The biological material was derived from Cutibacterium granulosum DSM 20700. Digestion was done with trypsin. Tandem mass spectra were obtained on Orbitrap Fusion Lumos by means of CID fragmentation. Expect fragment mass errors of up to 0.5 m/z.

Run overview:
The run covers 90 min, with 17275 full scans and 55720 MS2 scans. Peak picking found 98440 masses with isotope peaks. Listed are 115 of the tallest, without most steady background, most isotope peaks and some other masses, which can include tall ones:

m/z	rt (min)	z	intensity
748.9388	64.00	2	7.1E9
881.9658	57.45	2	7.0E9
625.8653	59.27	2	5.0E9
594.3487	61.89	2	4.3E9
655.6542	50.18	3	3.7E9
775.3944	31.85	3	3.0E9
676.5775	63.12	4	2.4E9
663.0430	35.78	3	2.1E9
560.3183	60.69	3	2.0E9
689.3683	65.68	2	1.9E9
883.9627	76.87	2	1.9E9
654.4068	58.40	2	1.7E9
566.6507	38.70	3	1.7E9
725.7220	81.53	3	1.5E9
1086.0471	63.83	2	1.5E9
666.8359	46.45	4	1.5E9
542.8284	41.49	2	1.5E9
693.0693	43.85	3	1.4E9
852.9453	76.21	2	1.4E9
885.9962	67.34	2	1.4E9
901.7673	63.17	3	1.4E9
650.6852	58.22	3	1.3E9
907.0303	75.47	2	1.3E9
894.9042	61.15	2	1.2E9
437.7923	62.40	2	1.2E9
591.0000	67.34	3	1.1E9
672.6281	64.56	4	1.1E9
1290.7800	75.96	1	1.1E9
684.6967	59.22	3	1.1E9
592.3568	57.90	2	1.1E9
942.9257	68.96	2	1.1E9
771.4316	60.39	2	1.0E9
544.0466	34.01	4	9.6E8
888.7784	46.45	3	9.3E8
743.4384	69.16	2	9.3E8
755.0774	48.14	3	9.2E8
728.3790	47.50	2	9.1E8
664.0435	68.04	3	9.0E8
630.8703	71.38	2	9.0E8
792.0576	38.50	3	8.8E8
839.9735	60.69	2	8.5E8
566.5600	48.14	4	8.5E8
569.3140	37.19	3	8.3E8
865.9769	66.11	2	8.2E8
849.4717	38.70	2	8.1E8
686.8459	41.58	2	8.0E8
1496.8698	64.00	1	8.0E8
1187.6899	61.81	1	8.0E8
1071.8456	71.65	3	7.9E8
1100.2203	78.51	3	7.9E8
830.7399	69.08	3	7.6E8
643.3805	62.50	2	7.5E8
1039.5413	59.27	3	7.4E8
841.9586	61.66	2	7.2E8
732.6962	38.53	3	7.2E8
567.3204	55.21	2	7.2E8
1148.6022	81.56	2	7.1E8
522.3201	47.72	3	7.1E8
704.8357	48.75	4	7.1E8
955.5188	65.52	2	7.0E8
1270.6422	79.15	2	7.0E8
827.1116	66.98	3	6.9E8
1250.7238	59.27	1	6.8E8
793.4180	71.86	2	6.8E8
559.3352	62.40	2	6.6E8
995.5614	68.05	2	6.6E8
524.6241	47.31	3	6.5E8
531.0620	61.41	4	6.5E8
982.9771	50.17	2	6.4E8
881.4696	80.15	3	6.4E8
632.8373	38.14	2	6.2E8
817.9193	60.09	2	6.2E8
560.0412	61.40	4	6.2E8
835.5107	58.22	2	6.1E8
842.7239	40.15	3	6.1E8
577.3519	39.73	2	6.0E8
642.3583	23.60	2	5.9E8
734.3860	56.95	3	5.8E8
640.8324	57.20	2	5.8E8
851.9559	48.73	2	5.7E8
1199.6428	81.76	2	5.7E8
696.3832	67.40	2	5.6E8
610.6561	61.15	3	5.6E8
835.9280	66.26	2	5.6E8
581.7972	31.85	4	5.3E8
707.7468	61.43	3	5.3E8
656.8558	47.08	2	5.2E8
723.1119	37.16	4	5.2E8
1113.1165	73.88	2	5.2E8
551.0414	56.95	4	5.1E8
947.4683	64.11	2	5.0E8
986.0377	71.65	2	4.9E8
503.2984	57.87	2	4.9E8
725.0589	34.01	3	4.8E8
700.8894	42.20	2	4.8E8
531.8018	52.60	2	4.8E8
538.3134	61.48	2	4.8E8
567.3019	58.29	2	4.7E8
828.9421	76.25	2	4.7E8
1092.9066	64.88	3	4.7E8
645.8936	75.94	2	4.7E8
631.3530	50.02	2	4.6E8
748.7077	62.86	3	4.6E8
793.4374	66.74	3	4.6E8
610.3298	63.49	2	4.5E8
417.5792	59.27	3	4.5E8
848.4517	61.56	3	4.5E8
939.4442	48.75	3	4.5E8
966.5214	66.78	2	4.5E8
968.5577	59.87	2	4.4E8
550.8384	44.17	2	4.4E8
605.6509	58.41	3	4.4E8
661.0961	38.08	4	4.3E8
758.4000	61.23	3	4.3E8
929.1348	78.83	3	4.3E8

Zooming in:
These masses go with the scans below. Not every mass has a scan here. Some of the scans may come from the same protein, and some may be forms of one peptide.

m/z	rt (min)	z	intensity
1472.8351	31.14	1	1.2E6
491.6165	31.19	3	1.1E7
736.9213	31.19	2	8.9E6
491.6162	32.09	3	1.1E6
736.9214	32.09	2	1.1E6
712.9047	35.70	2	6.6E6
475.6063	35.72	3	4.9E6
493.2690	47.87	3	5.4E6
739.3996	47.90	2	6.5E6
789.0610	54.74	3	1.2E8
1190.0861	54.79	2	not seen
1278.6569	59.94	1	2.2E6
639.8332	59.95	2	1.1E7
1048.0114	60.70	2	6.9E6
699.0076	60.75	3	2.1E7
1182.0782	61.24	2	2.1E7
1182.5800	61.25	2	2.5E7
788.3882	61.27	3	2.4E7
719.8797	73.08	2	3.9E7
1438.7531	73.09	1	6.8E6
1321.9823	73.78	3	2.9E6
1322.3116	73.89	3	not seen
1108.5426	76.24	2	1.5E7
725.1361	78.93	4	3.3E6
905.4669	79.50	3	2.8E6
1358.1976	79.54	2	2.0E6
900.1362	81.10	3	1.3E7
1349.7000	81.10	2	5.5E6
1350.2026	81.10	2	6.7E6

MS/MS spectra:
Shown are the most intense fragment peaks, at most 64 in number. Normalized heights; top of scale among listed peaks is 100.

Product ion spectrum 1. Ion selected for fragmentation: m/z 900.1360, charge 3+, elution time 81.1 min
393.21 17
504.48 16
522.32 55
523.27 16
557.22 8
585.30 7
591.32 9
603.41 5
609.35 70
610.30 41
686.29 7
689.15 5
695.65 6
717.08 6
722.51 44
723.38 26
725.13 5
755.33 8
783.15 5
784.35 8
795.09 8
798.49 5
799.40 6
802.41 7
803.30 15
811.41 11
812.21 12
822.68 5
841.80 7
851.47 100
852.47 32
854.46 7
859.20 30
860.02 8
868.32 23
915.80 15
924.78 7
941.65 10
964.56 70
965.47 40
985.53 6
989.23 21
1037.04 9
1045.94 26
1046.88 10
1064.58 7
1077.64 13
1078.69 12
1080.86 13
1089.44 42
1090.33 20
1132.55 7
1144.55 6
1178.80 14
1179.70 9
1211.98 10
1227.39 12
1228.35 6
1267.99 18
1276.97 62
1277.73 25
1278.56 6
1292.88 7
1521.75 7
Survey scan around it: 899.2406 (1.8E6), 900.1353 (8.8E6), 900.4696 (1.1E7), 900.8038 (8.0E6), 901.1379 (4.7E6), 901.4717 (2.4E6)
Assignments: y3 +FVK 393.21, y4 +E 522.32, y5 +S 609.35, y6 +L 722.51, y7 +E 851.47, y8 +I 964.56, y9 +L 1077.64, y10 +T 1178.80, b6 686.29, b7 +L 799.40, b9 +DA 985.53, b10 +F 1132.55, b12++ +KE 695.65, b14++ +MT 811.41, b15++ +L 868.32, b16++ +I 924.78, b17++ +E 989.23, b18++ +L 1045.94, b19++ +S 1089.44, b21++ +EF 1227.39, b22++ +V 1276.97, y5-H2O 591.32, y16-H2O++ 941.65, b14-H2O++ 802.41, b15-H2O++ 859.20, b20-H2O++ 1144.55, y4 iso1 523.27, y6 iso1 723.38, y7 iso1 852.47, y8 iso1 965.47, y10 iso1 1179.70
Call: LSNEELLDAFKEMTLIELSEFVK
ID confidence: 99%
Other contenders: none in contention
Source protein: Large ribosomal subunit protein bL12 (rplL, U1F873)

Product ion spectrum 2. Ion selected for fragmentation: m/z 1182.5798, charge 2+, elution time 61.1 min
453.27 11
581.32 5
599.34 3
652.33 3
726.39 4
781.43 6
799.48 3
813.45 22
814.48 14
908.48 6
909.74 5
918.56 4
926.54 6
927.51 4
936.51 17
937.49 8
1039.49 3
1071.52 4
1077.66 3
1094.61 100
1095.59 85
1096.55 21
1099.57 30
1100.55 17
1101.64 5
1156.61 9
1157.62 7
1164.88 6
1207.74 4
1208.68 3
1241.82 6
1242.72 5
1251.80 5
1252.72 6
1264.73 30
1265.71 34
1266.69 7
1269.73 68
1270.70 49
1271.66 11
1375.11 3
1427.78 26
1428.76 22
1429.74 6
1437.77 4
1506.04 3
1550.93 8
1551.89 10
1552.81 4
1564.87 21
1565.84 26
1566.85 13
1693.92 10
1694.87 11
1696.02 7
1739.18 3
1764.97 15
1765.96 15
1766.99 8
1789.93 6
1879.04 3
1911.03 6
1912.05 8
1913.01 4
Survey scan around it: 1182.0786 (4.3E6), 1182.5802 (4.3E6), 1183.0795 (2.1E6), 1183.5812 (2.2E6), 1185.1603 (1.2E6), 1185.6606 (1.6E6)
Assignments: y3 +MFR 453.27, y6 +TGD 726.39, y7 +S 813.45, y8 +I 926.54, y10 +PA 1094.61, y11 +I 1207.74, y12 +G 1264.73, y13 +Y 1427.78, y14 +H 1564.87, y15 +E 1693.92, y16 +A 1764.97, b7 599.34, b9 +AE 799.48, b10 +H 936.51, b11 +Y 1099.57, b12 +G 1156.61, b13 +I 1269.73, b15 +PA 1437.77, b16 +I 1550.93, b20 1911.03, y10-NH3 1077.66, b7-H2O 581.32, b8-H2O 652.33, b9-H2O 781.43, b10-H2O 918.56, b13-H2O 1251.80, b13-NH3 1252.72, a11 1071.52, y7 iso1 814.48, b10 iso1 937.49, y10 iso1 1095.59, b11 iso1 1100.55, b12 iso1 1157.62, y11 iso1 1208.68, b13 iso1 1270.70, y13 iso1 1428.76, b16 iso1 1551.89, y15 iso1 1694.87, y16 iso1 1765.96
Call: GTQAGAIAEHYGIPAISTGDMFR isolated at M+1
ID confidence: 99%
Other contenders: none in contention
Source protein: Adenylate kinase (adk, A0A9X5LUY6)

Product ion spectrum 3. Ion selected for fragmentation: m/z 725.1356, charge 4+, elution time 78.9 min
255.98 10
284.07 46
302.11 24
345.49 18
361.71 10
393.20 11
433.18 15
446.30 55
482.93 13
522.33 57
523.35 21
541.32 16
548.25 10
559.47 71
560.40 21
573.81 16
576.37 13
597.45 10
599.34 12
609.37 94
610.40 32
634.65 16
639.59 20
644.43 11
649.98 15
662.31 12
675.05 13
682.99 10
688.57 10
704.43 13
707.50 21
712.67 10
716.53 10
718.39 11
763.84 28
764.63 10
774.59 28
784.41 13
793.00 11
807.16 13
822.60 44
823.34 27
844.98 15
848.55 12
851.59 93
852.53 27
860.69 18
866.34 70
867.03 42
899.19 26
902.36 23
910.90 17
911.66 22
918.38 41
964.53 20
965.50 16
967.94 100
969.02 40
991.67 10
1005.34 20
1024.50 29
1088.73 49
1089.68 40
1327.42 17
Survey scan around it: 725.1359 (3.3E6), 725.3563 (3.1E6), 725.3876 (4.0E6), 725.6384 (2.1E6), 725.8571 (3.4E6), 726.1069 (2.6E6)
Relative to scan 1, the neutral mass is about 199.13 Da heavier. The peaks in common include scan 1's y3, y4, y5, y7 and y8. Shifted by that mass, divided by the ion's charge: that scan's b14++ to 910.90 (b16++ here), b15++ to 967.94 (b17++ here), b16++ to 1024.50 (b18++ here), b17++ to 1088.73 (b19++ here).
Assignments: y3 +FVK 393.20, y4 +E 522.33, y5 +S 609.37, y6++ +L 361.71, y7 +E 851.59, y8 +I 964.53, y8++ 482.93, y13++ 784.41, b15++ 860.69, b16++ +T 910.90, b17++ +L 967.94, b18++ +I 1024.50, b19++ +E 1088.73, b21+++ +LS 793.00, y6-H2O 704.43, y4 iso1 523.35, y5 iso1 610.40, y7 iso1 852.53
Call: AKLSNEELLDAFKEMTLIELSEFVK
ID confidence: 90%
Other contenders: none in contention
Source protein: Large ribosomal subunit protein bL12 (rplL, U1F873)

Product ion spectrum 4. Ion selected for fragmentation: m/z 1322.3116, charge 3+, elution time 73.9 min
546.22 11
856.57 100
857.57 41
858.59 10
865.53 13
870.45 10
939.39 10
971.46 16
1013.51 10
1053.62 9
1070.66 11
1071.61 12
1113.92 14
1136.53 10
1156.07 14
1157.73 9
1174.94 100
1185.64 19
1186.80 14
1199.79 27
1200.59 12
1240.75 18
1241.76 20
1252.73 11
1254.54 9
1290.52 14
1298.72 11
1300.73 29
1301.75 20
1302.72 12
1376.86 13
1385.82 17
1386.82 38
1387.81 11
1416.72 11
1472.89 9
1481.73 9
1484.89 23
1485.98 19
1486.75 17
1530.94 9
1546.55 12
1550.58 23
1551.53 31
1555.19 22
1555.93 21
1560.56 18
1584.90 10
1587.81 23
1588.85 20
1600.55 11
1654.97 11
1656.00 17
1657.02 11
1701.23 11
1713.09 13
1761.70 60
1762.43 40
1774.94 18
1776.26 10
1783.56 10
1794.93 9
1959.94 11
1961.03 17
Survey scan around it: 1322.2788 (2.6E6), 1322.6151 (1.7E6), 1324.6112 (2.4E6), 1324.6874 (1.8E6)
Assignments: y7 856.57, y8 +D 971.46, y9 +V 1070.66, y10 +D 1185.64, y11 +L 1298.72, y12 +S 1385.82, y13 +V 1484.89, y15 +AV 1654.97, b8 939.39, b13 1560.56, b20++ 1156.07, b23++ +AVV 1290.52, b28++ 1555.19, y9-NH3 1053.62, y7 iso1 857.57, y10 iso1 1186.80, y13 iso1 1485.98
Call: N(+0.98)MHQVQSLDEYLTEHGQALDAVVSLDVDPQLLTER
ID confidence: 30%
Other contenders: NMHQ(+0.98)VQSLDEYLTEHGQALDAVVSLDVDPQLLTER, probability 20%; NMHQVQ(+0.98)SLDEYLTEHGQALDAVVSLDVDPQLLTER, probability 20%; NMHQVQSLDEYLTEHGQ(+0.98)ALDAVVSLDVDPQLLTER, probability 15%
Source protein: Adenylate kinase (adk, A0A9X5LUY6)

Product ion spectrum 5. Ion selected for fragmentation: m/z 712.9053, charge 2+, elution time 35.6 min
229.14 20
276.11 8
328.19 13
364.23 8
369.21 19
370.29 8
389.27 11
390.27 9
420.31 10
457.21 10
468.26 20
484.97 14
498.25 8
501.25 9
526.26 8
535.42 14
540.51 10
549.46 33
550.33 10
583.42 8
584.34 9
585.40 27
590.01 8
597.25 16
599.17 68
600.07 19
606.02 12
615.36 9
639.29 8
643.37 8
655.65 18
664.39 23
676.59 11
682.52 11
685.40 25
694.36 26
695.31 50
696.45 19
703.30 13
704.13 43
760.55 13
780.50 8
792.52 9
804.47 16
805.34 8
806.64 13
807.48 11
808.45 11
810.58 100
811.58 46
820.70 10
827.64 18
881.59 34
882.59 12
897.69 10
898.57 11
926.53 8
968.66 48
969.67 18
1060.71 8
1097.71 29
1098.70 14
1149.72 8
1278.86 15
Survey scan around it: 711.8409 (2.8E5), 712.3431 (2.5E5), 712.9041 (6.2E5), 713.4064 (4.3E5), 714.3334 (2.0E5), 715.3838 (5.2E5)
Assignments: y2 +EK 276.11, y3 +L 389.27, y5 +PV 585.40, y7 +PK 810.58, y8 +A 881.59, y9 +S 968.66, y9++ 484.97, y10 +E 1097.71, y10++ 549.46, y11++ +V 599.17, y12++ +L 655.65, b2 +DL 229.14, b3 +V 328.19, b4 +E 457.21, b6 +SA 615.36, b11 1149.72, b12 +E 1278.86, y7-H2O 792.52, b5-H2O 526.26, b6-H2O 597.25, b7-H2O 694.36, precursor-H2O++ 704.13, y7 iso1 811.58, y8 iso1 882.59, y9 iso1 969.67, y10 iso1 1098.70
Call: DLVESAPKPVLEK
ID confidence: 99%
Other contenders: none in contention
Source protein: Large ribosomal subunit protein bL12 (rplL, U1F873)

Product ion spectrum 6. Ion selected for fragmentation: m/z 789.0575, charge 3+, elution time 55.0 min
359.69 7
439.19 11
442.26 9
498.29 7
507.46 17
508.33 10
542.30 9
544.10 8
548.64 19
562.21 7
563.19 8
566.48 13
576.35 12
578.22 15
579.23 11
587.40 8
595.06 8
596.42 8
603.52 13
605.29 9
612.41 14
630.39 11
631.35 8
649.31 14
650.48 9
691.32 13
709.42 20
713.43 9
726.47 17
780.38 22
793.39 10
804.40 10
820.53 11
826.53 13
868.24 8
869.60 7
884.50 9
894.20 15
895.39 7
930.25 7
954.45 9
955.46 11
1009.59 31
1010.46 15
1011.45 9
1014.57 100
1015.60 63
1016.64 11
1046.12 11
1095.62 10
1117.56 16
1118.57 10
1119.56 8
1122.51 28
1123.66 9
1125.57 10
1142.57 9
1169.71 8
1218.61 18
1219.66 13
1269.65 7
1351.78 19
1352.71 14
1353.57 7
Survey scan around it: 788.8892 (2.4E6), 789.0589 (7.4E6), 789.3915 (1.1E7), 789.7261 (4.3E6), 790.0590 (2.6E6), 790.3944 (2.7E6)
Assignments: y3 +YEK 439.19, y4 +H 576.35, y5 +D 691.32, y6 +L 804.40, y8 +PL 1014.57, y9 +Q 1142.57, y14++ 868.24, b5 630.39, b6 +Y 793.39, b8 +TD 1009.59, b9 +L 1122.51, b9++ 562.21, b11 +TQ 1351.78, b10-H2O++ 603.52, b8 iso1 1010.46, y8 iso1 1015.60, b9 iso1 1123.66, b11 iso1 1352.71
Call: NRMEVYTDLTQPLLDHYEK
ID confidence: 99%
Other contenders: none in contention
Source protein: Adenylate kinase (adk, A0A9X5LUY6)

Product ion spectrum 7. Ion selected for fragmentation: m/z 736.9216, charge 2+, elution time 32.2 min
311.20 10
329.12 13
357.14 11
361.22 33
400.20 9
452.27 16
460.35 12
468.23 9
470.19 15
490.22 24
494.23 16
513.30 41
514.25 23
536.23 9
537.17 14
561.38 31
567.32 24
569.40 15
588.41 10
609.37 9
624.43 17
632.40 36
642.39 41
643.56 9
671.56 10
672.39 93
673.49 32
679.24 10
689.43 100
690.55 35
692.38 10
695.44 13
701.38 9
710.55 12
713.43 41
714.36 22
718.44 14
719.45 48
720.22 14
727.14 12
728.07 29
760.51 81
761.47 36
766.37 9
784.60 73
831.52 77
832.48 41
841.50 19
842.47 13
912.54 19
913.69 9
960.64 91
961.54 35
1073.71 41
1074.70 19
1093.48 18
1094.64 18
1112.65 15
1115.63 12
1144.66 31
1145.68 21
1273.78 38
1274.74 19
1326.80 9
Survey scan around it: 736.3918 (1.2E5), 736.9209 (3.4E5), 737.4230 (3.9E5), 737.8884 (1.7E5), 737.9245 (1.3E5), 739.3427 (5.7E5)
Assignments: y3 +TLK 361.22, y4 +V 460.35, y5 +T 561.38, y6 +A 632.40, y7 +G 689.43, y8 +A 760.51, y9 +A 831.52, y10 +E 960.64, y11 +L 1073.71, y12 +A 1144.66, y13 +E 1273.78, y14++ +K 701.38, b3 +AKE 329.12, b4 +A 400.20, b5 +L 513.30, b6 +E 642.39, b7 +A 713.43, b8 +A 784.60, b9 +G 841.50, b10 +A 912.54, b12 +TV 1112.65, b14 +TL 1326.80, b3-H2O 311.20, b6-H2O 624.43, b7-H2O 695.44, b8-H2O 766.37, precursor-H2O++ 728.07, b6 iso1 643.56, y7 iso1 690.55, b7 iso1 714.36, y8 iso1 761.47, y9 iso1 832.48, b9 iso1 842.47, b10 iso1 913.69, y10 iso1 961.54, y11 iso1 1074.70, y12 iso1 1145.68, y13 iso1 1274.74
Call: AKEALEAAGATVTLK
ID confidence: 99%
Other contenders: none in contention
Source protein: Large ribosomal subunit protein bL12 (rplL, U1F873)

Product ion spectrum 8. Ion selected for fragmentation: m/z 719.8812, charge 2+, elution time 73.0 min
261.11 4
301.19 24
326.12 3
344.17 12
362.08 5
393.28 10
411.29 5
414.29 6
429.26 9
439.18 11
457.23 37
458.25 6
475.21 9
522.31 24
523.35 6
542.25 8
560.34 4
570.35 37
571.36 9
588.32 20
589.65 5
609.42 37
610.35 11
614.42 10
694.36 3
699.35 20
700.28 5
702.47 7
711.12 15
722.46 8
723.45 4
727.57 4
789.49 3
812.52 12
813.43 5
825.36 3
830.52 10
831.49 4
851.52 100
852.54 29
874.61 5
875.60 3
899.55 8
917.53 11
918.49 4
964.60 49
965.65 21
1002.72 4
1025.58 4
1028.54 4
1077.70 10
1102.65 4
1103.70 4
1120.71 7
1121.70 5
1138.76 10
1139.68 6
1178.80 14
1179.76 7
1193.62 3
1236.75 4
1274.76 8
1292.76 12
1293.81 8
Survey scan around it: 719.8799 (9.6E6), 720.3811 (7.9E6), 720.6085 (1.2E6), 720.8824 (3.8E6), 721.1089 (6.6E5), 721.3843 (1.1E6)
Against scan 1, the neutral mass is about 1259.64 Da lighter. The peaks in common include scan 1's y3, y4, y5, y6, y7, y8, y9 and y10.
Assignments: y3 +FVK 393.28, y4 +E 522.31, y5 +S 609.42, y6 +L 722.46, y7 +E 851.52, y8 +I 964.60, y9 +L 1077.70, y10 +T 1178.80, b2 +EM 261.11, b4 +TL 475.21, b5 +I 588.32, b7 +EL 830.52, b8 +S 917.53, b10 +EF 1193.62, b3-H2O 344.17, b4-H2O 457.23, b5-H2O 570.35, b6-H2O 699.35, b7-H2O 812.52, b8-H2O 899.55, b9-H2O 1028.54, b11-H2O 1274.76, a5 560.34, b11 or y11-NH3 1292.76, precursor-H2O++ 711.12, y4 iso1 523.35, b5-H2O iso1 571.36, y5 iso1 610.35, b6-H2O iso1 700.28, y6 iso1 723.45, b7-H2O iso1 813.43, b7 iso1 831.49, y7 iso1 852.54, b8 iso1 918.49, y8 iso1 965.65, y10 iso1 1179.76
Call: EMTLIELSEFVK
ID confidence: 99%
Other contenders: none in contention
Source protein: Large ribosomal subunit protein bL12 (rplL, U1F873)

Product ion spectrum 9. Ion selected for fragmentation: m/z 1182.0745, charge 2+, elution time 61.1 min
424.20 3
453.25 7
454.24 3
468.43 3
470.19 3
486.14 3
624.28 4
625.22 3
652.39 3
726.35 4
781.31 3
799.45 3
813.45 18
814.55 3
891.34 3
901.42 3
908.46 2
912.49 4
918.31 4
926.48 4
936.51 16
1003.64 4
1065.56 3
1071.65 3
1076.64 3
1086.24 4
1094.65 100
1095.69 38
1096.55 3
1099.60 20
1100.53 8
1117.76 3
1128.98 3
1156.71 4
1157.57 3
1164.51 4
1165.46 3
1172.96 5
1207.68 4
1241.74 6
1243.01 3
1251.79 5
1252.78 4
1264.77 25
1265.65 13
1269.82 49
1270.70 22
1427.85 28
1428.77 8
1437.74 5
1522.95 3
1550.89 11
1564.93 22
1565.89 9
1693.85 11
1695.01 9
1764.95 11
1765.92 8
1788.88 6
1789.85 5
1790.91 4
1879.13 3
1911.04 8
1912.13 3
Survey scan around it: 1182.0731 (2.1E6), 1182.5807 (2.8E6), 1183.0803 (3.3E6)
Assignments: y3 +MFR 453.25, y6 +TGD 726.35, y7 +S 813.45, y8 +I 926.48, y10 +PA 1094.65, y11 +I 1207.68, y12 +G 1264.77, y13 +Y 1427.85, y14 +H 1564.93, y15 +E 1693.85, y16 +A 1764.95, y19++ +GAI 1003.64, b9 799.45, b10 +H 936.51, b11 +Y 1099.60, b12 +G 1156.71, b13 +I 1269.82, b15 +PA 1437.74, b16 +I 1550.89, b20 1911.04, y10-H2O 1076.64, b6-H2O 468.43, b8-H2O 652.39, b13-H2O 1251.79, a11 1071.65, a13 1241.74, a16 1522.95, y7 iso1 814.55, y10 iso1 1095.69, b11 iso1 1100.53, b12 iso1 1157.57, y12 iso1 1265.65, b13 iso1 1270.70, y13 iso1 1428.77, y14 iso1 1565.89, y15 iso1 1695.01, y16 iso1 1765.92, b20 iso1 1912.13
Call: GTQAGAIAEHYGIPAISTGDMFR
ID confidence: 99%
Other contenders: none in contention
Source protein: Adenylate kinase (adk, A0A9X5LUY6)

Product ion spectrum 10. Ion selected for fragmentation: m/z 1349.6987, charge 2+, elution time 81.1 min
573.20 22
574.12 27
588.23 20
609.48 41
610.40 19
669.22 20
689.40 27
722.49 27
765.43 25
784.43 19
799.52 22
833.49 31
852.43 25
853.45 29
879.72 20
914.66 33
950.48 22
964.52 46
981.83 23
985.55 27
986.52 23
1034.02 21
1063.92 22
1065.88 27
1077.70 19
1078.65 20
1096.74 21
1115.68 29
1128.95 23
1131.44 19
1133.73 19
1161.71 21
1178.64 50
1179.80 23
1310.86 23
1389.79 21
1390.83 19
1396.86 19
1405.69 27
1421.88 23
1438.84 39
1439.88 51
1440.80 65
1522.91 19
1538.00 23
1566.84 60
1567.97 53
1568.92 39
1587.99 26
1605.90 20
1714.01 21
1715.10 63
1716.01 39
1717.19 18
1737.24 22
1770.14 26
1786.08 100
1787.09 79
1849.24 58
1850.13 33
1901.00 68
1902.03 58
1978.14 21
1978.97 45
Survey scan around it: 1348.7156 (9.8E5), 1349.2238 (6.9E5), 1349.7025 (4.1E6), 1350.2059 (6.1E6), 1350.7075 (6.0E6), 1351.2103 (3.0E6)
Same neutral mass as scan 1, in a different charge state and at about the same time. The peaks in common include that scan's b7, b9, y5, y6, y8, y9 and y10.
Assignments: y5 609.48, y6 +L 722.49, y8 +IE 964.52, y9 +L 1077.70, y10 +T 1178.64, y12 +EM 1438.84, y13 +K 1566.84, y14 +F 1714.01, y16++ +DA 950.48, y18++ +LL 1063.92, b5 573.20, b7 +LL 799.52, b8 +D 914.66, b9 +A 985.55, b12 +FKE 1389.79, y10-NH3 1161.71, b6-NH3 669.22, b10-NH3 1115.68, y5 iso1 610.40, y10 iso1 1179.80, b12 iso1 1390.83, y13 iso1 1567.97
Call: LSNEELLDAFKEMTLIELSEFVK
ID confidence: 99%
Other contenders: none in contention
Source protein: Large ribosomal subunit protein bL12 (rplL, U1F873)

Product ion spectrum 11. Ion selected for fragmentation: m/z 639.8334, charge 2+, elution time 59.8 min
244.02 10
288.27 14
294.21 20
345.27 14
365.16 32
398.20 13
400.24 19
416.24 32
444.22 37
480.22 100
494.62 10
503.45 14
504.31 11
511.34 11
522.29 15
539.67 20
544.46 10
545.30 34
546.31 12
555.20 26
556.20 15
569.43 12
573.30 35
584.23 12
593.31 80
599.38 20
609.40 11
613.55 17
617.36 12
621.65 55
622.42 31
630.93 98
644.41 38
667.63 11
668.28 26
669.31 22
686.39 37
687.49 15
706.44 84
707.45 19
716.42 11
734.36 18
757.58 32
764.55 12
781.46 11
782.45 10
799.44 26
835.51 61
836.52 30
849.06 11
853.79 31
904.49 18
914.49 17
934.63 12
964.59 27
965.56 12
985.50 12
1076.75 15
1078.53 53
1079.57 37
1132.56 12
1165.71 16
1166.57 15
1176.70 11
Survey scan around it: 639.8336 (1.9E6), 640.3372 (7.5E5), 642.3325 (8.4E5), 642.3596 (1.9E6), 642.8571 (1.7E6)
Relative to scan 10, the neutral mass is about 1419.73 Da lighter. Shared peaks include scan 10's b5, b7, b8 and b9. Moved by the same mass: scan 10's y14 to 294.21 (y2 here).
Assignments: y2 +FK 294.21, y3 +A 365.16, y4 +D 480.22, y5 +L 593.31, y6 +L 706.44, y7 +E 835.51, y8 +E 964.59, y9 +N 1078.53, y10 +S 1165.71, b4 444.22, b5 +E 573.30, b6 +L 686.39, b7 +L 799.44, b8 +D 914.49, b9 +A 985.50, b10 +F 1132.56, b5-H2O 555.20, b6-H2O 668.28, b7-H2O 781.46, a4 416.24, precursor-H2O++ 630.93, b6 iso1 687.49, y6 iso1 707.45, y7 iso1 836.52, y8 iso1 965.56, y9 iso1 1079.57
Call: LSNEELLDAFK
ID confidence: 99%
Other contenders: none in contention
Source protein: Large ribosomal subunit protein bL12 (rplL, U1F873)

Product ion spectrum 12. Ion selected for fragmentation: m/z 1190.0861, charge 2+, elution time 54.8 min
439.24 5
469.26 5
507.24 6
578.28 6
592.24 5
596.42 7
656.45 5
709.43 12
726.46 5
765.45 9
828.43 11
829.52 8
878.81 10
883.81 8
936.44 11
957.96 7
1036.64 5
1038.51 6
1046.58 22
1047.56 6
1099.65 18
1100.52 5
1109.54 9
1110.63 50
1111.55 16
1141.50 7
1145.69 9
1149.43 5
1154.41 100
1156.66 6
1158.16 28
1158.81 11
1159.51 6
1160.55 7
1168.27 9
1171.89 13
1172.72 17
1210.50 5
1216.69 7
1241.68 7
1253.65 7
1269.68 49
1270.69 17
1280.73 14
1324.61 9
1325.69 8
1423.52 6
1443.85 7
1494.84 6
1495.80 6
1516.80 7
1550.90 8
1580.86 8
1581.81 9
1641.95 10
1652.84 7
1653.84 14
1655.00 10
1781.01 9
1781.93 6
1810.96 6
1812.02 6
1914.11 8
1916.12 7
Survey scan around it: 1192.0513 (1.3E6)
Compared with scan 9, this peptide measures about 16.02 Da heavier. Recurring here: that scan's b10, b11, b12, b13 and b16. Shifted by that mass: scan 9's y10 to 1110.63, y12 to 1280.73, y13 to 1443.85, y14 to 1580.86, y16 to 1781.01.
Assignments: y10 1110.63, y12 +GI 1280.73, y13 +Y 1443.85, y14 +H 1580.86, y16 +AE 1781.01, b10 936.44, b11 +Y 1099.65, b12 +G 1156.66, b13 +I 1269.68, b16 +PAI 1550.90, a13 1241.68, b11 iso1 1100.52, y10 iso1 1111.55, b13 iso1 1270.69, y14 iso1 1581.81, y16 iso1 1781.93
Call: GTQAGAIAEHYGIPAISTGDM(+15.99)FR
ID confidence: 90%
Other contenders: none in contention
Source protein: Adenylate kinase (adk, A0A9X5LUY6)

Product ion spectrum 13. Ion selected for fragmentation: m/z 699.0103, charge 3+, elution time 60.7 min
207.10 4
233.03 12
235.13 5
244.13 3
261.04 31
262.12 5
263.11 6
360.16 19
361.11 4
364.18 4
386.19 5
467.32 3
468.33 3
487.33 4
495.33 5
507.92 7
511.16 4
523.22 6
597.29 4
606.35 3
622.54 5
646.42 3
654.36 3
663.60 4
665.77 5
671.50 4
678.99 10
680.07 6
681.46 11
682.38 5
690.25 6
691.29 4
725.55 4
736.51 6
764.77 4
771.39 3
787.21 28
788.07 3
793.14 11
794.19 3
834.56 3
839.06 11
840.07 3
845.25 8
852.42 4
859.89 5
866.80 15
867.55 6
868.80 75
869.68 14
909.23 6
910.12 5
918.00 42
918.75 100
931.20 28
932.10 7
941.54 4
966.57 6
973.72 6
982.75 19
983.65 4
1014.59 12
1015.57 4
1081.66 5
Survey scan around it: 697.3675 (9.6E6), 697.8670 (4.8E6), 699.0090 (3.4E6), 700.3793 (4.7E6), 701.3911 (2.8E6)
Compared with scan 6, this peptide measures about 270.14 Da lighter. Recurring here: scan 6's y8. Shifted by that mass: that scan's b5 to 360.16 (b3 here), b6 to 523.22 (b4 here), b9 to 852.42 (b7 here), b11 to 1081.66 (b9 here).
Assignments: y8 1014.59, y8++ 507.92, y10++ +TQ 622.54, y11++ +L 678.99, y12++ +D 736.51, y13++ +T 787.21, y14++ +Y 868.80, y15++ +V 918.00, y16++ +E 982.75, b2 +ME 261.04, b3 +V 360.16, b4 +Y 523.22, b7 +TDL 852.42, b9 +TQ 1081.66, a2 233.03, b3 iso1 361.11, y8 iso1 1015.57
Call: MEVYTDLTQPLLDHYEK
ID confidence: 99%
Other contenders: none in contention
Source protein: Adenylate kinase (adk, A0A9X5LUY6)

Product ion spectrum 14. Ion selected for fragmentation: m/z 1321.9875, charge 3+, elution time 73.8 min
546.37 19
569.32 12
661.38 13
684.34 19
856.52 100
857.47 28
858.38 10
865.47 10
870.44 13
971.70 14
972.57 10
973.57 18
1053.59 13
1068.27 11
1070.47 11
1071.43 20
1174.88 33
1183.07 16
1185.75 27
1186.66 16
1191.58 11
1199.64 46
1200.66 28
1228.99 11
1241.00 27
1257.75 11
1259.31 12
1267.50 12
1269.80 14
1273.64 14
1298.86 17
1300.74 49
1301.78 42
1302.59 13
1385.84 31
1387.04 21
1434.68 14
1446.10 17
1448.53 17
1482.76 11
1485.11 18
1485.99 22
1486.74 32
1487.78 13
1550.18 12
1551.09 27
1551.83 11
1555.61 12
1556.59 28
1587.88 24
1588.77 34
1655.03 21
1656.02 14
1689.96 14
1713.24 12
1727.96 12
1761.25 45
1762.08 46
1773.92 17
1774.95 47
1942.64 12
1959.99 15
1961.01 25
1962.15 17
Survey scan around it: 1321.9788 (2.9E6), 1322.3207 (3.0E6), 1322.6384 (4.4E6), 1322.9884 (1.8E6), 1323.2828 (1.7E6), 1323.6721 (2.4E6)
Assignments: y7 856.52, y8 +D 971.70, y10 +DV 1185.75, y11 +L 1298.86, y12 +S 1385.84, y13 +V 1485.11, y15 +AV 1655.03, b9 1053.59, b22++ 1241.00, y7 iso1 857.47, y8 iso1 972.57, y10 iso1 1186.66, y12 iso1 1387.04, y15 iso1 1656.02
Call: NMHQVQSLDEYLTEHGQALDAVVSLDVDPQLLTER
ID confidence: 90%
Other contenders: none in contention
Source protein: Adenylate kinase (adk, A0A9X5LUY6)

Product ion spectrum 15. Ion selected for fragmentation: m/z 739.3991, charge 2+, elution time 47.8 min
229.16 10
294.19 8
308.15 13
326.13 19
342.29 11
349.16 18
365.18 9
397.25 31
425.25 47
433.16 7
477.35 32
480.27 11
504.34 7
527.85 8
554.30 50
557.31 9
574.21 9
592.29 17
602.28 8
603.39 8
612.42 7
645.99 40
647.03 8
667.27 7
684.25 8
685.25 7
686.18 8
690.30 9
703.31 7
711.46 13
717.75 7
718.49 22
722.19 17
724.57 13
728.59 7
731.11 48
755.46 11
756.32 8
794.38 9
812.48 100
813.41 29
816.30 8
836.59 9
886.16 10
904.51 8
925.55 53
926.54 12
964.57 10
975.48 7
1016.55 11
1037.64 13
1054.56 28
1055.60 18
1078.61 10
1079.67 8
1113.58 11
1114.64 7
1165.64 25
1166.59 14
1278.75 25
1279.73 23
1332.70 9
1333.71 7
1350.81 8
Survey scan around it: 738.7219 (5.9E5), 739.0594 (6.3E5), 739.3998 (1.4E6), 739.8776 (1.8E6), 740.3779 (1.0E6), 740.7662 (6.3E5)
Compared with scan 11, this peptide measures about 199.13 Da heavier. The peaks in common include scan 11's y2, y3, y4, y8, y9 and y10. Moved by the same mass: scan 11's b8 to 1113.58 (b10 here).
Assignments: y2 +FK 294.19, y3 +A 365.18, y4 +D 480.27, y8 964.57, y9 +N 1078.61, y10 +S 1165.64, y11 +L 1278.75, b10 1113.58, b10++ 557.31, b7-NH3 755.46, y9 iso1 1079.67, b10 iso1 1114.64, y11 iso1 1279.73
Call: AKLSNEELLDAFK
ID confidence: 90%
Other contenders: none in contention
Source protein: Large ribosomal subunit protein bL12 (rplL, U1F873)

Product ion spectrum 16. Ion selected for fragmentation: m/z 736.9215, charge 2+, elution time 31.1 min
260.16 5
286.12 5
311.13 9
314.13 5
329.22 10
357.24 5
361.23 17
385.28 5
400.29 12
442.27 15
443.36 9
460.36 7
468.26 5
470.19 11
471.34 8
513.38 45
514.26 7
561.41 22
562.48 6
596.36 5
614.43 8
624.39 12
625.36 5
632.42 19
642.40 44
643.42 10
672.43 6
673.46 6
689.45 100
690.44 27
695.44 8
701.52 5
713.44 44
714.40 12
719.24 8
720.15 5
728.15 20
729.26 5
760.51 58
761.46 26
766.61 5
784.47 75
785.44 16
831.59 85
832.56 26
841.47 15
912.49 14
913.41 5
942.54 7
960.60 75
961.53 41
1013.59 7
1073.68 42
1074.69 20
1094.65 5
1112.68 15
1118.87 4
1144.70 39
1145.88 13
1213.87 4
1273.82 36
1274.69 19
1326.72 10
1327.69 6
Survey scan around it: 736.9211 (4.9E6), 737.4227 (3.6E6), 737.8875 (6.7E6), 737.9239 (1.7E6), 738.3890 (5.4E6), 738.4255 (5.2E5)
The same precursor as scan 7. Recurring here: scan 7's y7, y8, y9, y10, y11, y12, y13 and y14++.
Assignments: y2 +LK 260.16, y3 +T 361.23, y4 +V 460.36, y5 +T 561.41, y6 +A 632.42, y7 +G 689.45, y8 +A 760.51, y9 +A 831.59, y10 +E 960.60, y11 +L 1073.68, y12 +A 1144.70, y13 +E 1273.82, y14++ +K 701.52, b3 +AKE 329.22, b4 +A 400.29, b5 +L 513.38, b6 +E 642.40, b7 +A 713.44, b7++ 357.24, b8 +A 784.47, b9 +G 841.47, b10 +A 912.49, b11 +T 1013.59, b12 +V 1112.68, b13 +T 1213.87, b14 +L 1326.72, y4-H2O 442.27, y7-NH3 672.43, y10-H2O 942.54, b3-H2O 311.13, b6-H2O 624.39, b7-H2O 695.44, b8-H2O 766.61, b12-H2O 1094.65, a6 or y6-H2O 614.43, precursor-H2O++ 728.15, b5 iso1 514.26, y5 iso1 562.48, b6 iso1 643.42, y7 iso1 690.44, b7 iso1 714.40, y8 iso1 761.46, b8 iso1 785.44, y9 iso1 832.56, b10 iso1 913.41, y10 iso1 961.53, y11 iso1 1074.69, y12 iso1 1145.88, y13 iso1 1274.69, b14 iso1 1327.69
Call: AKEALEAAGATVTLK
ID confidence: 99%
Other contenders: none in contention
Source protein: Large ribosomal subunit protein bL12 (rplL, U1F873)

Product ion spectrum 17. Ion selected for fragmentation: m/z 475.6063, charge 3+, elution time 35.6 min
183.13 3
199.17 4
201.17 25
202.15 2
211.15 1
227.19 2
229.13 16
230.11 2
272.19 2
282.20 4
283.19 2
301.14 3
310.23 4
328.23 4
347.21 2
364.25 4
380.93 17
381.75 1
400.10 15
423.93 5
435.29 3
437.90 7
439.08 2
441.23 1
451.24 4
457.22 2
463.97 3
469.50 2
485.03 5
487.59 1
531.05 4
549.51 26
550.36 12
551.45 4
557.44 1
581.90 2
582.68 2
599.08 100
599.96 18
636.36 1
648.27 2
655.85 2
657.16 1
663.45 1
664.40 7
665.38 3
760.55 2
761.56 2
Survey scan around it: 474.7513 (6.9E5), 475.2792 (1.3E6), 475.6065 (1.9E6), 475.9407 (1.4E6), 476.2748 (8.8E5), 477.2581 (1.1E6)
The same neutral mass as scan 5, at another charge and at about the same time. Shared peaks include scan 5's b2, b3, y9++, y10++ and y11++.
Assignments: y9++ 485.03, y10++ +E 549.51, y11++ +V 599.08, b2 +DL 229.13, b3 +V 328.23, b9++ 469.50, b3-H2O 310.23, a2 201.17
Call: DLVESAPKPVLEK
ID confidence: 99%
Other contenders: none in contention
Source protein: Large ribosomal subunit protein bL12 (rplL, U1F873)

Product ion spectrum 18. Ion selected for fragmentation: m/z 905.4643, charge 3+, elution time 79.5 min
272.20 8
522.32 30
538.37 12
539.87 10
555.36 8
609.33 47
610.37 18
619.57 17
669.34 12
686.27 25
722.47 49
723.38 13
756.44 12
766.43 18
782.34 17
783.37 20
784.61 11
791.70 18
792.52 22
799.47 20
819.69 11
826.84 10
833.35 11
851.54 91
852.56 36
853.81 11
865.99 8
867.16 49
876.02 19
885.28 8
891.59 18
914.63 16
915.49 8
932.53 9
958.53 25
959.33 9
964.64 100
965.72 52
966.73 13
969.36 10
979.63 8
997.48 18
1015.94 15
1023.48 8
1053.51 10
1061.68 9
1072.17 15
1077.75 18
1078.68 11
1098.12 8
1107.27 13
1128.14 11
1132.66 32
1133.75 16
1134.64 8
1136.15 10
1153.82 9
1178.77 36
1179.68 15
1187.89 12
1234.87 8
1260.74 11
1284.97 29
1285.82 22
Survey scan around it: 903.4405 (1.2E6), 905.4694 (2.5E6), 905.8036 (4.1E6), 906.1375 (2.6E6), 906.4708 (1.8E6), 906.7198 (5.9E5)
Relative to scan 1, the neutral mass is about 15.98 Da heavier. Shared peaks include that scan's b10, y4, y5, y6, y7, y8, y9 and y10. Moved by the same mass, divided by the ion's charge: that scan's b14++ to 819.69, b15++ to 876.02, b16++ to 932.53, b18++ to 1053.51, b22++ to 1284.97.
Assignments: y4 522.32, y5 +S 609.33, y6 +L 722.47, y7 +E 851.54, y8 +I 964.64, y9 +L 1077.75, y10 +T 1178.77, y16++ 958.53, y19++ +ELL 1136.15, b7 799.47, b8 +D 914.63, b10 +AF 1132.66, b11 +K 1260.74, b14++ +EM(+15.99)T 819.69, b15++ +L 876.02, b16++ +I 932.53, b18++ +EL 1053.51, b22++ 1284.97, b5-H2O 555.36, b6-NH3 669.34, y5 iso1 610.37, y6 iso1 723.38, y7 iso1 852.56, b8 iso1 915.49, y8 iso1 965.72, y9 iso1 1078.68, b10 iso1 1133.75, y10 iso1 1179.68
Call: LSNEELLDAFKEM(+15.99)TLIELSEFVK
ID confidence: 99%
Other contenders: none in contention
Source protein: Large ribosomal subunit protein bL12 (rplL, U1F873)

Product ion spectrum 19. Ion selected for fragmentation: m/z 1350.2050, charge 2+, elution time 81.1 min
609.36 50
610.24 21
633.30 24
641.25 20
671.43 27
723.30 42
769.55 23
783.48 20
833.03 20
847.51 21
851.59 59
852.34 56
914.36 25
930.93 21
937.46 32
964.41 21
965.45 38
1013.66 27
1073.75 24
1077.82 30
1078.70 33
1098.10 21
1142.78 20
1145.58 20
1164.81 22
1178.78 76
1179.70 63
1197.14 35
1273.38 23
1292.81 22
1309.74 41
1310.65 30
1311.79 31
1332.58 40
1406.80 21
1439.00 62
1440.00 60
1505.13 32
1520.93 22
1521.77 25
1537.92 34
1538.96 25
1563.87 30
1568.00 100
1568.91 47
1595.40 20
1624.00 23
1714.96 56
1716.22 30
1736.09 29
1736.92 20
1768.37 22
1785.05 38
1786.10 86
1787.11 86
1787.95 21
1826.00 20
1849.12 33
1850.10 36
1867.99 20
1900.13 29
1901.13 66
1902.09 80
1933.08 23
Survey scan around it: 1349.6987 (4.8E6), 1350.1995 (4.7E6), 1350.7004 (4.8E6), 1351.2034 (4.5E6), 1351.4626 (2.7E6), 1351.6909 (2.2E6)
Assignments: y5 609.36, y7 +EL 851.59, y8 +I 964.41, y9 +L 1077.82, y10 +T 1178.78, y11 +M 1309.74, y12 +E 1439.00, y15 +AFK 1785.05, y16 +D 1900.13, b8 914.36, b13 1520.93, y11-NH3 1292.81, y5 iso1 610.24, y10 iso1 1179.70, y11 iso1 1310.65, y12 iso1 1440.00, b13 iso1 1521.77
Call: LSNEELLDAFKEMTLIELSEFVK isolated at M+1
ID confidence: 95%
Other contenders: none in contention
Source protein: Large ribosomal subunit protein bL12 (rplL, U1F873)

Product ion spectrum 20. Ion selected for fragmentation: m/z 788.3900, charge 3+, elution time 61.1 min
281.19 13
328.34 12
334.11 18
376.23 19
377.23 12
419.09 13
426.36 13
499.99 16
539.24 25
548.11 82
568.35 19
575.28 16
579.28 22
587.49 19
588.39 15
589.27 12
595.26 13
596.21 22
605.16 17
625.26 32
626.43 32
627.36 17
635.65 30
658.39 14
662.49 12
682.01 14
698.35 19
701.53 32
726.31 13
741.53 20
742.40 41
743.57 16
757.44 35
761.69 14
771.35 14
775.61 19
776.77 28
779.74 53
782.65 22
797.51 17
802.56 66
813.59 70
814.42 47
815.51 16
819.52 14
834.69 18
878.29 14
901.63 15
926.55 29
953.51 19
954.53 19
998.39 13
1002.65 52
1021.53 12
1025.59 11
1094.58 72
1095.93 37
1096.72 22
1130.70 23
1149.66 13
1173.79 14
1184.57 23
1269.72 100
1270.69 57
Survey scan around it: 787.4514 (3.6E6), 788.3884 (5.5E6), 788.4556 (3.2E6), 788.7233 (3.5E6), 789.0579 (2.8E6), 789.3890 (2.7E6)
The same neutral mass as scan 9, at another charge and at about the same time. Recurring here: scan 9's b13, y6, y7, y8 and y10.
Assignments: y4 568.35, y5 +G 625.26, y6 +T 726.31, y7 +S 813.59, y8 +I 926.55, y10 +PA 1094.58, y10++ 548.11, b13 1269.72, b13++ 635.65, b17++ 819.52, b21++ 1021.53, y7 iso1 814.42, b13 iso1 1270.69
Call: GTQAGAIAEHYGIPAISTGDMFR
ID confidence: 90%
Other contenders: none in contention
Source protein: Adenylate kinase (adk, A0A9X5LUY6)

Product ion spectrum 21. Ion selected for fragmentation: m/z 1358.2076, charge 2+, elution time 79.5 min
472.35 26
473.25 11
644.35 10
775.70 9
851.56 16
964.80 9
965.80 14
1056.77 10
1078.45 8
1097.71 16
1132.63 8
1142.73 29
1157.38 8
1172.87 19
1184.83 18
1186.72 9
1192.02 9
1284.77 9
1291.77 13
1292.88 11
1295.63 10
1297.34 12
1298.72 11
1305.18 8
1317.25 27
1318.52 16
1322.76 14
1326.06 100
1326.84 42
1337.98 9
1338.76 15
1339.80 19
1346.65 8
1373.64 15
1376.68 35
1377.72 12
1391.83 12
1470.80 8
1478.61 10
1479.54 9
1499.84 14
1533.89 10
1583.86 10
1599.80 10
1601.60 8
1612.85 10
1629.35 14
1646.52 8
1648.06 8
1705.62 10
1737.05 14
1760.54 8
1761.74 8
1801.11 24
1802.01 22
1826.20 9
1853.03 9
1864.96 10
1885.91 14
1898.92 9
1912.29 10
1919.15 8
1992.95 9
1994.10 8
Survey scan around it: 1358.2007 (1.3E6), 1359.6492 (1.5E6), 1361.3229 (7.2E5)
Assignments: y7 851.56, y8 +I 964.80, y11 +M(+15.99)TL 1326.06, y15 1801.11, b10 1132.63, b17 1992.95, b22++ 1284.77, y15 iso1 1802.01, b17 iso1 1994.10
Call: LSNEELLDAFKEM(+15.99)TLIELSEFVK isolated at M+1
ID confidence: 60%
Other contenders: EQALGEDTMRELERQVLLTVLDR isolated at M+1, probability 10%
Source protein: Large ribosomal subunit protein bL12 (rplL, U1F873), if the peptide is right

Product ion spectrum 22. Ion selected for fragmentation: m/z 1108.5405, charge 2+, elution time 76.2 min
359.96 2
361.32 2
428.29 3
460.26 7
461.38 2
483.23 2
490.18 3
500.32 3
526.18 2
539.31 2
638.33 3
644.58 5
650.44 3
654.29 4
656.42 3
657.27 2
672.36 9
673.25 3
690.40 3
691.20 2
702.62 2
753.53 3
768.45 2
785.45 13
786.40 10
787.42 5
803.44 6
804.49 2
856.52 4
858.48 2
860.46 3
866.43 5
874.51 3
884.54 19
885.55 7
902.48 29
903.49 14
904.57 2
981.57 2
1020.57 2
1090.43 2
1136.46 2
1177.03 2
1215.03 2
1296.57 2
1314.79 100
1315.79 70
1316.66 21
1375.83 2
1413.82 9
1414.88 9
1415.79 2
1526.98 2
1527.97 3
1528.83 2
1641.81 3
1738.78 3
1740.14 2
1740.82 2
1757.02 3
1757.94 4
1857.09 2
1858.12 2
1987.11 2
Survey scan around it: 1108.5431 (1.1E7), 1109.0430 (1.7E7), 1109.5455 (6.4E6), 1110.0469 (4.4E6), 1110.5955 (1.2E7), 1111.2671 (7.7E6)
Assignments: y3 +ADR 361.32, y4 +V 460.26, y6 +AI 644.58, y8 +TD 860.46, y12 1314.79, y13 +V 1413.82, y14 +L 1526.98, y15 +D 1641.81, b7 690.40, b8 +L 803.44, b9 +V 902.48, b17 1757.02, b5-H2O 500.32, b7-H2O 672.36, b8-H2O 785.45, b9-H2O 884.54, b10-H2O 981.57, b17-H2O 1738.78, a5 490.18, a9 874.51, y4 iso1 461.38, b7-H2O iso1 673.25, b8 iso1 804.49, b9 iso1 903.49, y12 iso1 1315.79, y13 iso1 1414.88, y14 iso1 1527.97, b17 iso1 1757.94
Call: SIMDAGDLVPDELTDAIVADR
ID confidence: 90%
Other contenders: none in contention
Source protein: Adenylate kinase (adk, A0A9X5LUY6)

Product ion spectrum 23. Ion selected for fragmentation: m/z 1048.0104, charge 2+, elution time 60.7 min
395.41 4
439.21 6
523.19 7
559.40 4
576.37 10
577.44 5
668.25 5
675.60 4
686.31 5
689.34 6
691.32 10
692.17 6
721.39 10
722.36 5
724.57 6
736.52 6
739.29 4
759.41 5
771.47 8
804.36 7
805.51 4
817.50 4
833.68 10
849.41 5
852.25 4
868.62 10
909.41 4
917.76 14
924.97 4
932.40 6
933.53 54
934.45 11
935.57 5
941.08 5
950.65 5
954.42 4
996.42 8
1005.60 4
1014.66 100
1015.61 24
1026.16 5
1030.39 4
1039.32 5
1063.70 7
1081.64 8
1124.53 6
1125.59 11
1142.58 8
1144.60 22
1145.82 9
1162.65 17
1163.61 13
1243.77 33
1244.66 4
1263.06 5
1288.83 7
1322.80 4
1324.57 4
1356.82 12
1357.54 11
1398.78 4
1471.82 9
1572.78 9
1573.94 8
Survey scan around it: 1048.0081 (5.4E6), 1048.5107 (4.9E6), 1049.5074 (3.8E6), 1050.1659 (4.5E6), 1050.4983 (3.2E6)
The same neutral mass as scan 13, in a different charge state and at about the same time. The peaks in common include scan 13's b4, b9, y8, y12++ and y14++.
Assignments: y3 +YEK 439.21, y4 +H 576.37, y5 +D 691.32, y6 +L 804.36, y7 +L 917.76, y8 +P 1014.66, y9 +Q 1142.58, y10 +T 1243.77, y11 +L 1356.82, y12 +D 1471.82, y12++ 736.52, y13 +T 1572.78, y14++ +Y 868.62, b4 523.19, b6 +TD 739.29, b9 +LTQ 1081.64, y4-NH3 559.40, y9-H2O 1124.53, y9-NH3 1125.59, b6-H2O 721.39, b9-H2O 1063.70, precursor-H2O++ 1039.32, y4 iso1 577.44, b6-H2O iso1 722.36, y6 iso1 805.51, y8 iso1 1015.61, y10 iso1 1244.66, y13 iso1 1573.94
Call: MEVYTDLTQPLLDHYEK
ID confidence: 99%
Other contenders: none in contention
Source protein: Adenylate kinase (adk, A0A9X5LUY6)

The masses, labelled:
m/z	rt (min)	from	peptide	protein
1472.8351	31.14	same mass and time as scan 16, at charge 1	AKEALEAAGATVTLK	rplL
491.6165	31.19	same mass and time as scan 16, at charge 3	AKEALEAAGATVTLK	rplL
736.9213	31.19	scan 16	AKEALEAAGATVTLK	rplL
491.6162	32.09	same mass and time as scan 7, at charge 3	AKEALEAAGATVTLK	rplL
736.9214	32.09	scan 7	AKEALEAAGATVTLK	rplL
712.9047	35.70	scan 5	DLVESAPKPVLEK	rplL
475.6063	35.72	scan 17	DLVESAPKPVLEK	rplL
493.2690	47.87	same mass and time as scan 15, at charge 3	AKLSNEELLDAFK	rplL
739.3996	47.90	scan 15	AKLSNEELLDAFK	rplL
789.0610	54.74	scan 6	NRMEVYTDLTQPLLDHYEK	adk
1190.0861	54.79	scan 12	GTQAGAIAEHYGIPAISTGDM(+15.99)FR	adk
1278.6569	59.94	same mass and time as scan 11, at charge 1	LSNEELLDAFK	rplL
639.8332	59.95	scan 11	LSNEELLDAFK	rplL
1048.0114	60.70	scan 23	MEVYTDLTQPLLDHYEK	adk
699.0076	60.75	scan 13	MEVYTDLTQPLLDHYEK	adk
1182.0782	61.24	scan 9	GTQAGAIAEHYGIPAISTGDMFR	adk
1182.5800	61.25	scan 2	GTQAGAIAEHYGIPAISTGDMFR isolated at M+1	adk
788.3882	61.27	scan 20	GTQAGAIAEHYGIPAISTGDMFR	adk
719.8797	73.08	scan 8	EMTLIELSEFVK	rplL
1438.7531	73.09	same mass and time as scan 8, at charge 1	EMTLIELSEFVK	rplL
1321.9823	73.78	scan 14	NMHQVQSLDEYLTEHGQALDAVVSLDVDPQLLTER	adk
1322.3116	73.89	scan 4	N(+0.98)MHQVQSLDEYLTEHGQALDAVVSLDVDPQLLTER (site uncertain)	adk
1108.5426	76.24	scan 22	SIMDAGDLVPDELTDAIVADR	adk
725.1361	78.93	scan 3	AKLSNEELLDAFKEMTLIELSEFVK	rplL
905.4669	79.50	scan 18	LSNEELLDAFKEM(+15.99)TLIELSEFVK	rplL
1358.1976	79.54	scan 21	LSNEELLDAFKEM(+15.99)TLIELSEFVK isolated at M+1 (uncertain)	rplL, if the peptide is right
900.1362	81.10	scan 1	LSNEELLDAFKEMTLIELSEFVK	rplL
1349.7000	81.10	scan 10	LSNEELLDAFKEMTLIELSEFVK	rplL
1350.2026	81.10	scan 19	LSNEELLDAFKEMTLIELSEFVK isolated at M+1	rplL

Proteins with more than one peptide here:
- Scans 1, 3, 5, 7, 8, 10, 11, 15, 16, 17, 18 and 19: 7 peptides of Large ribosomal subunit protein bL12 (rplL, U1F873). These scans cover residues 2-26, 96-108 and 117-131 of its 131 residues. Scan 21 may belong here too.
- Scans 2, 4, 6, 9, 12, 13, 14, 20, 22 and 23: 5 peptides of Adenylate kinase (adk, A0A9X5LUY6). These scans cover residues 14-36, 51-71, 89-123 and 143-161 of its 194 residues.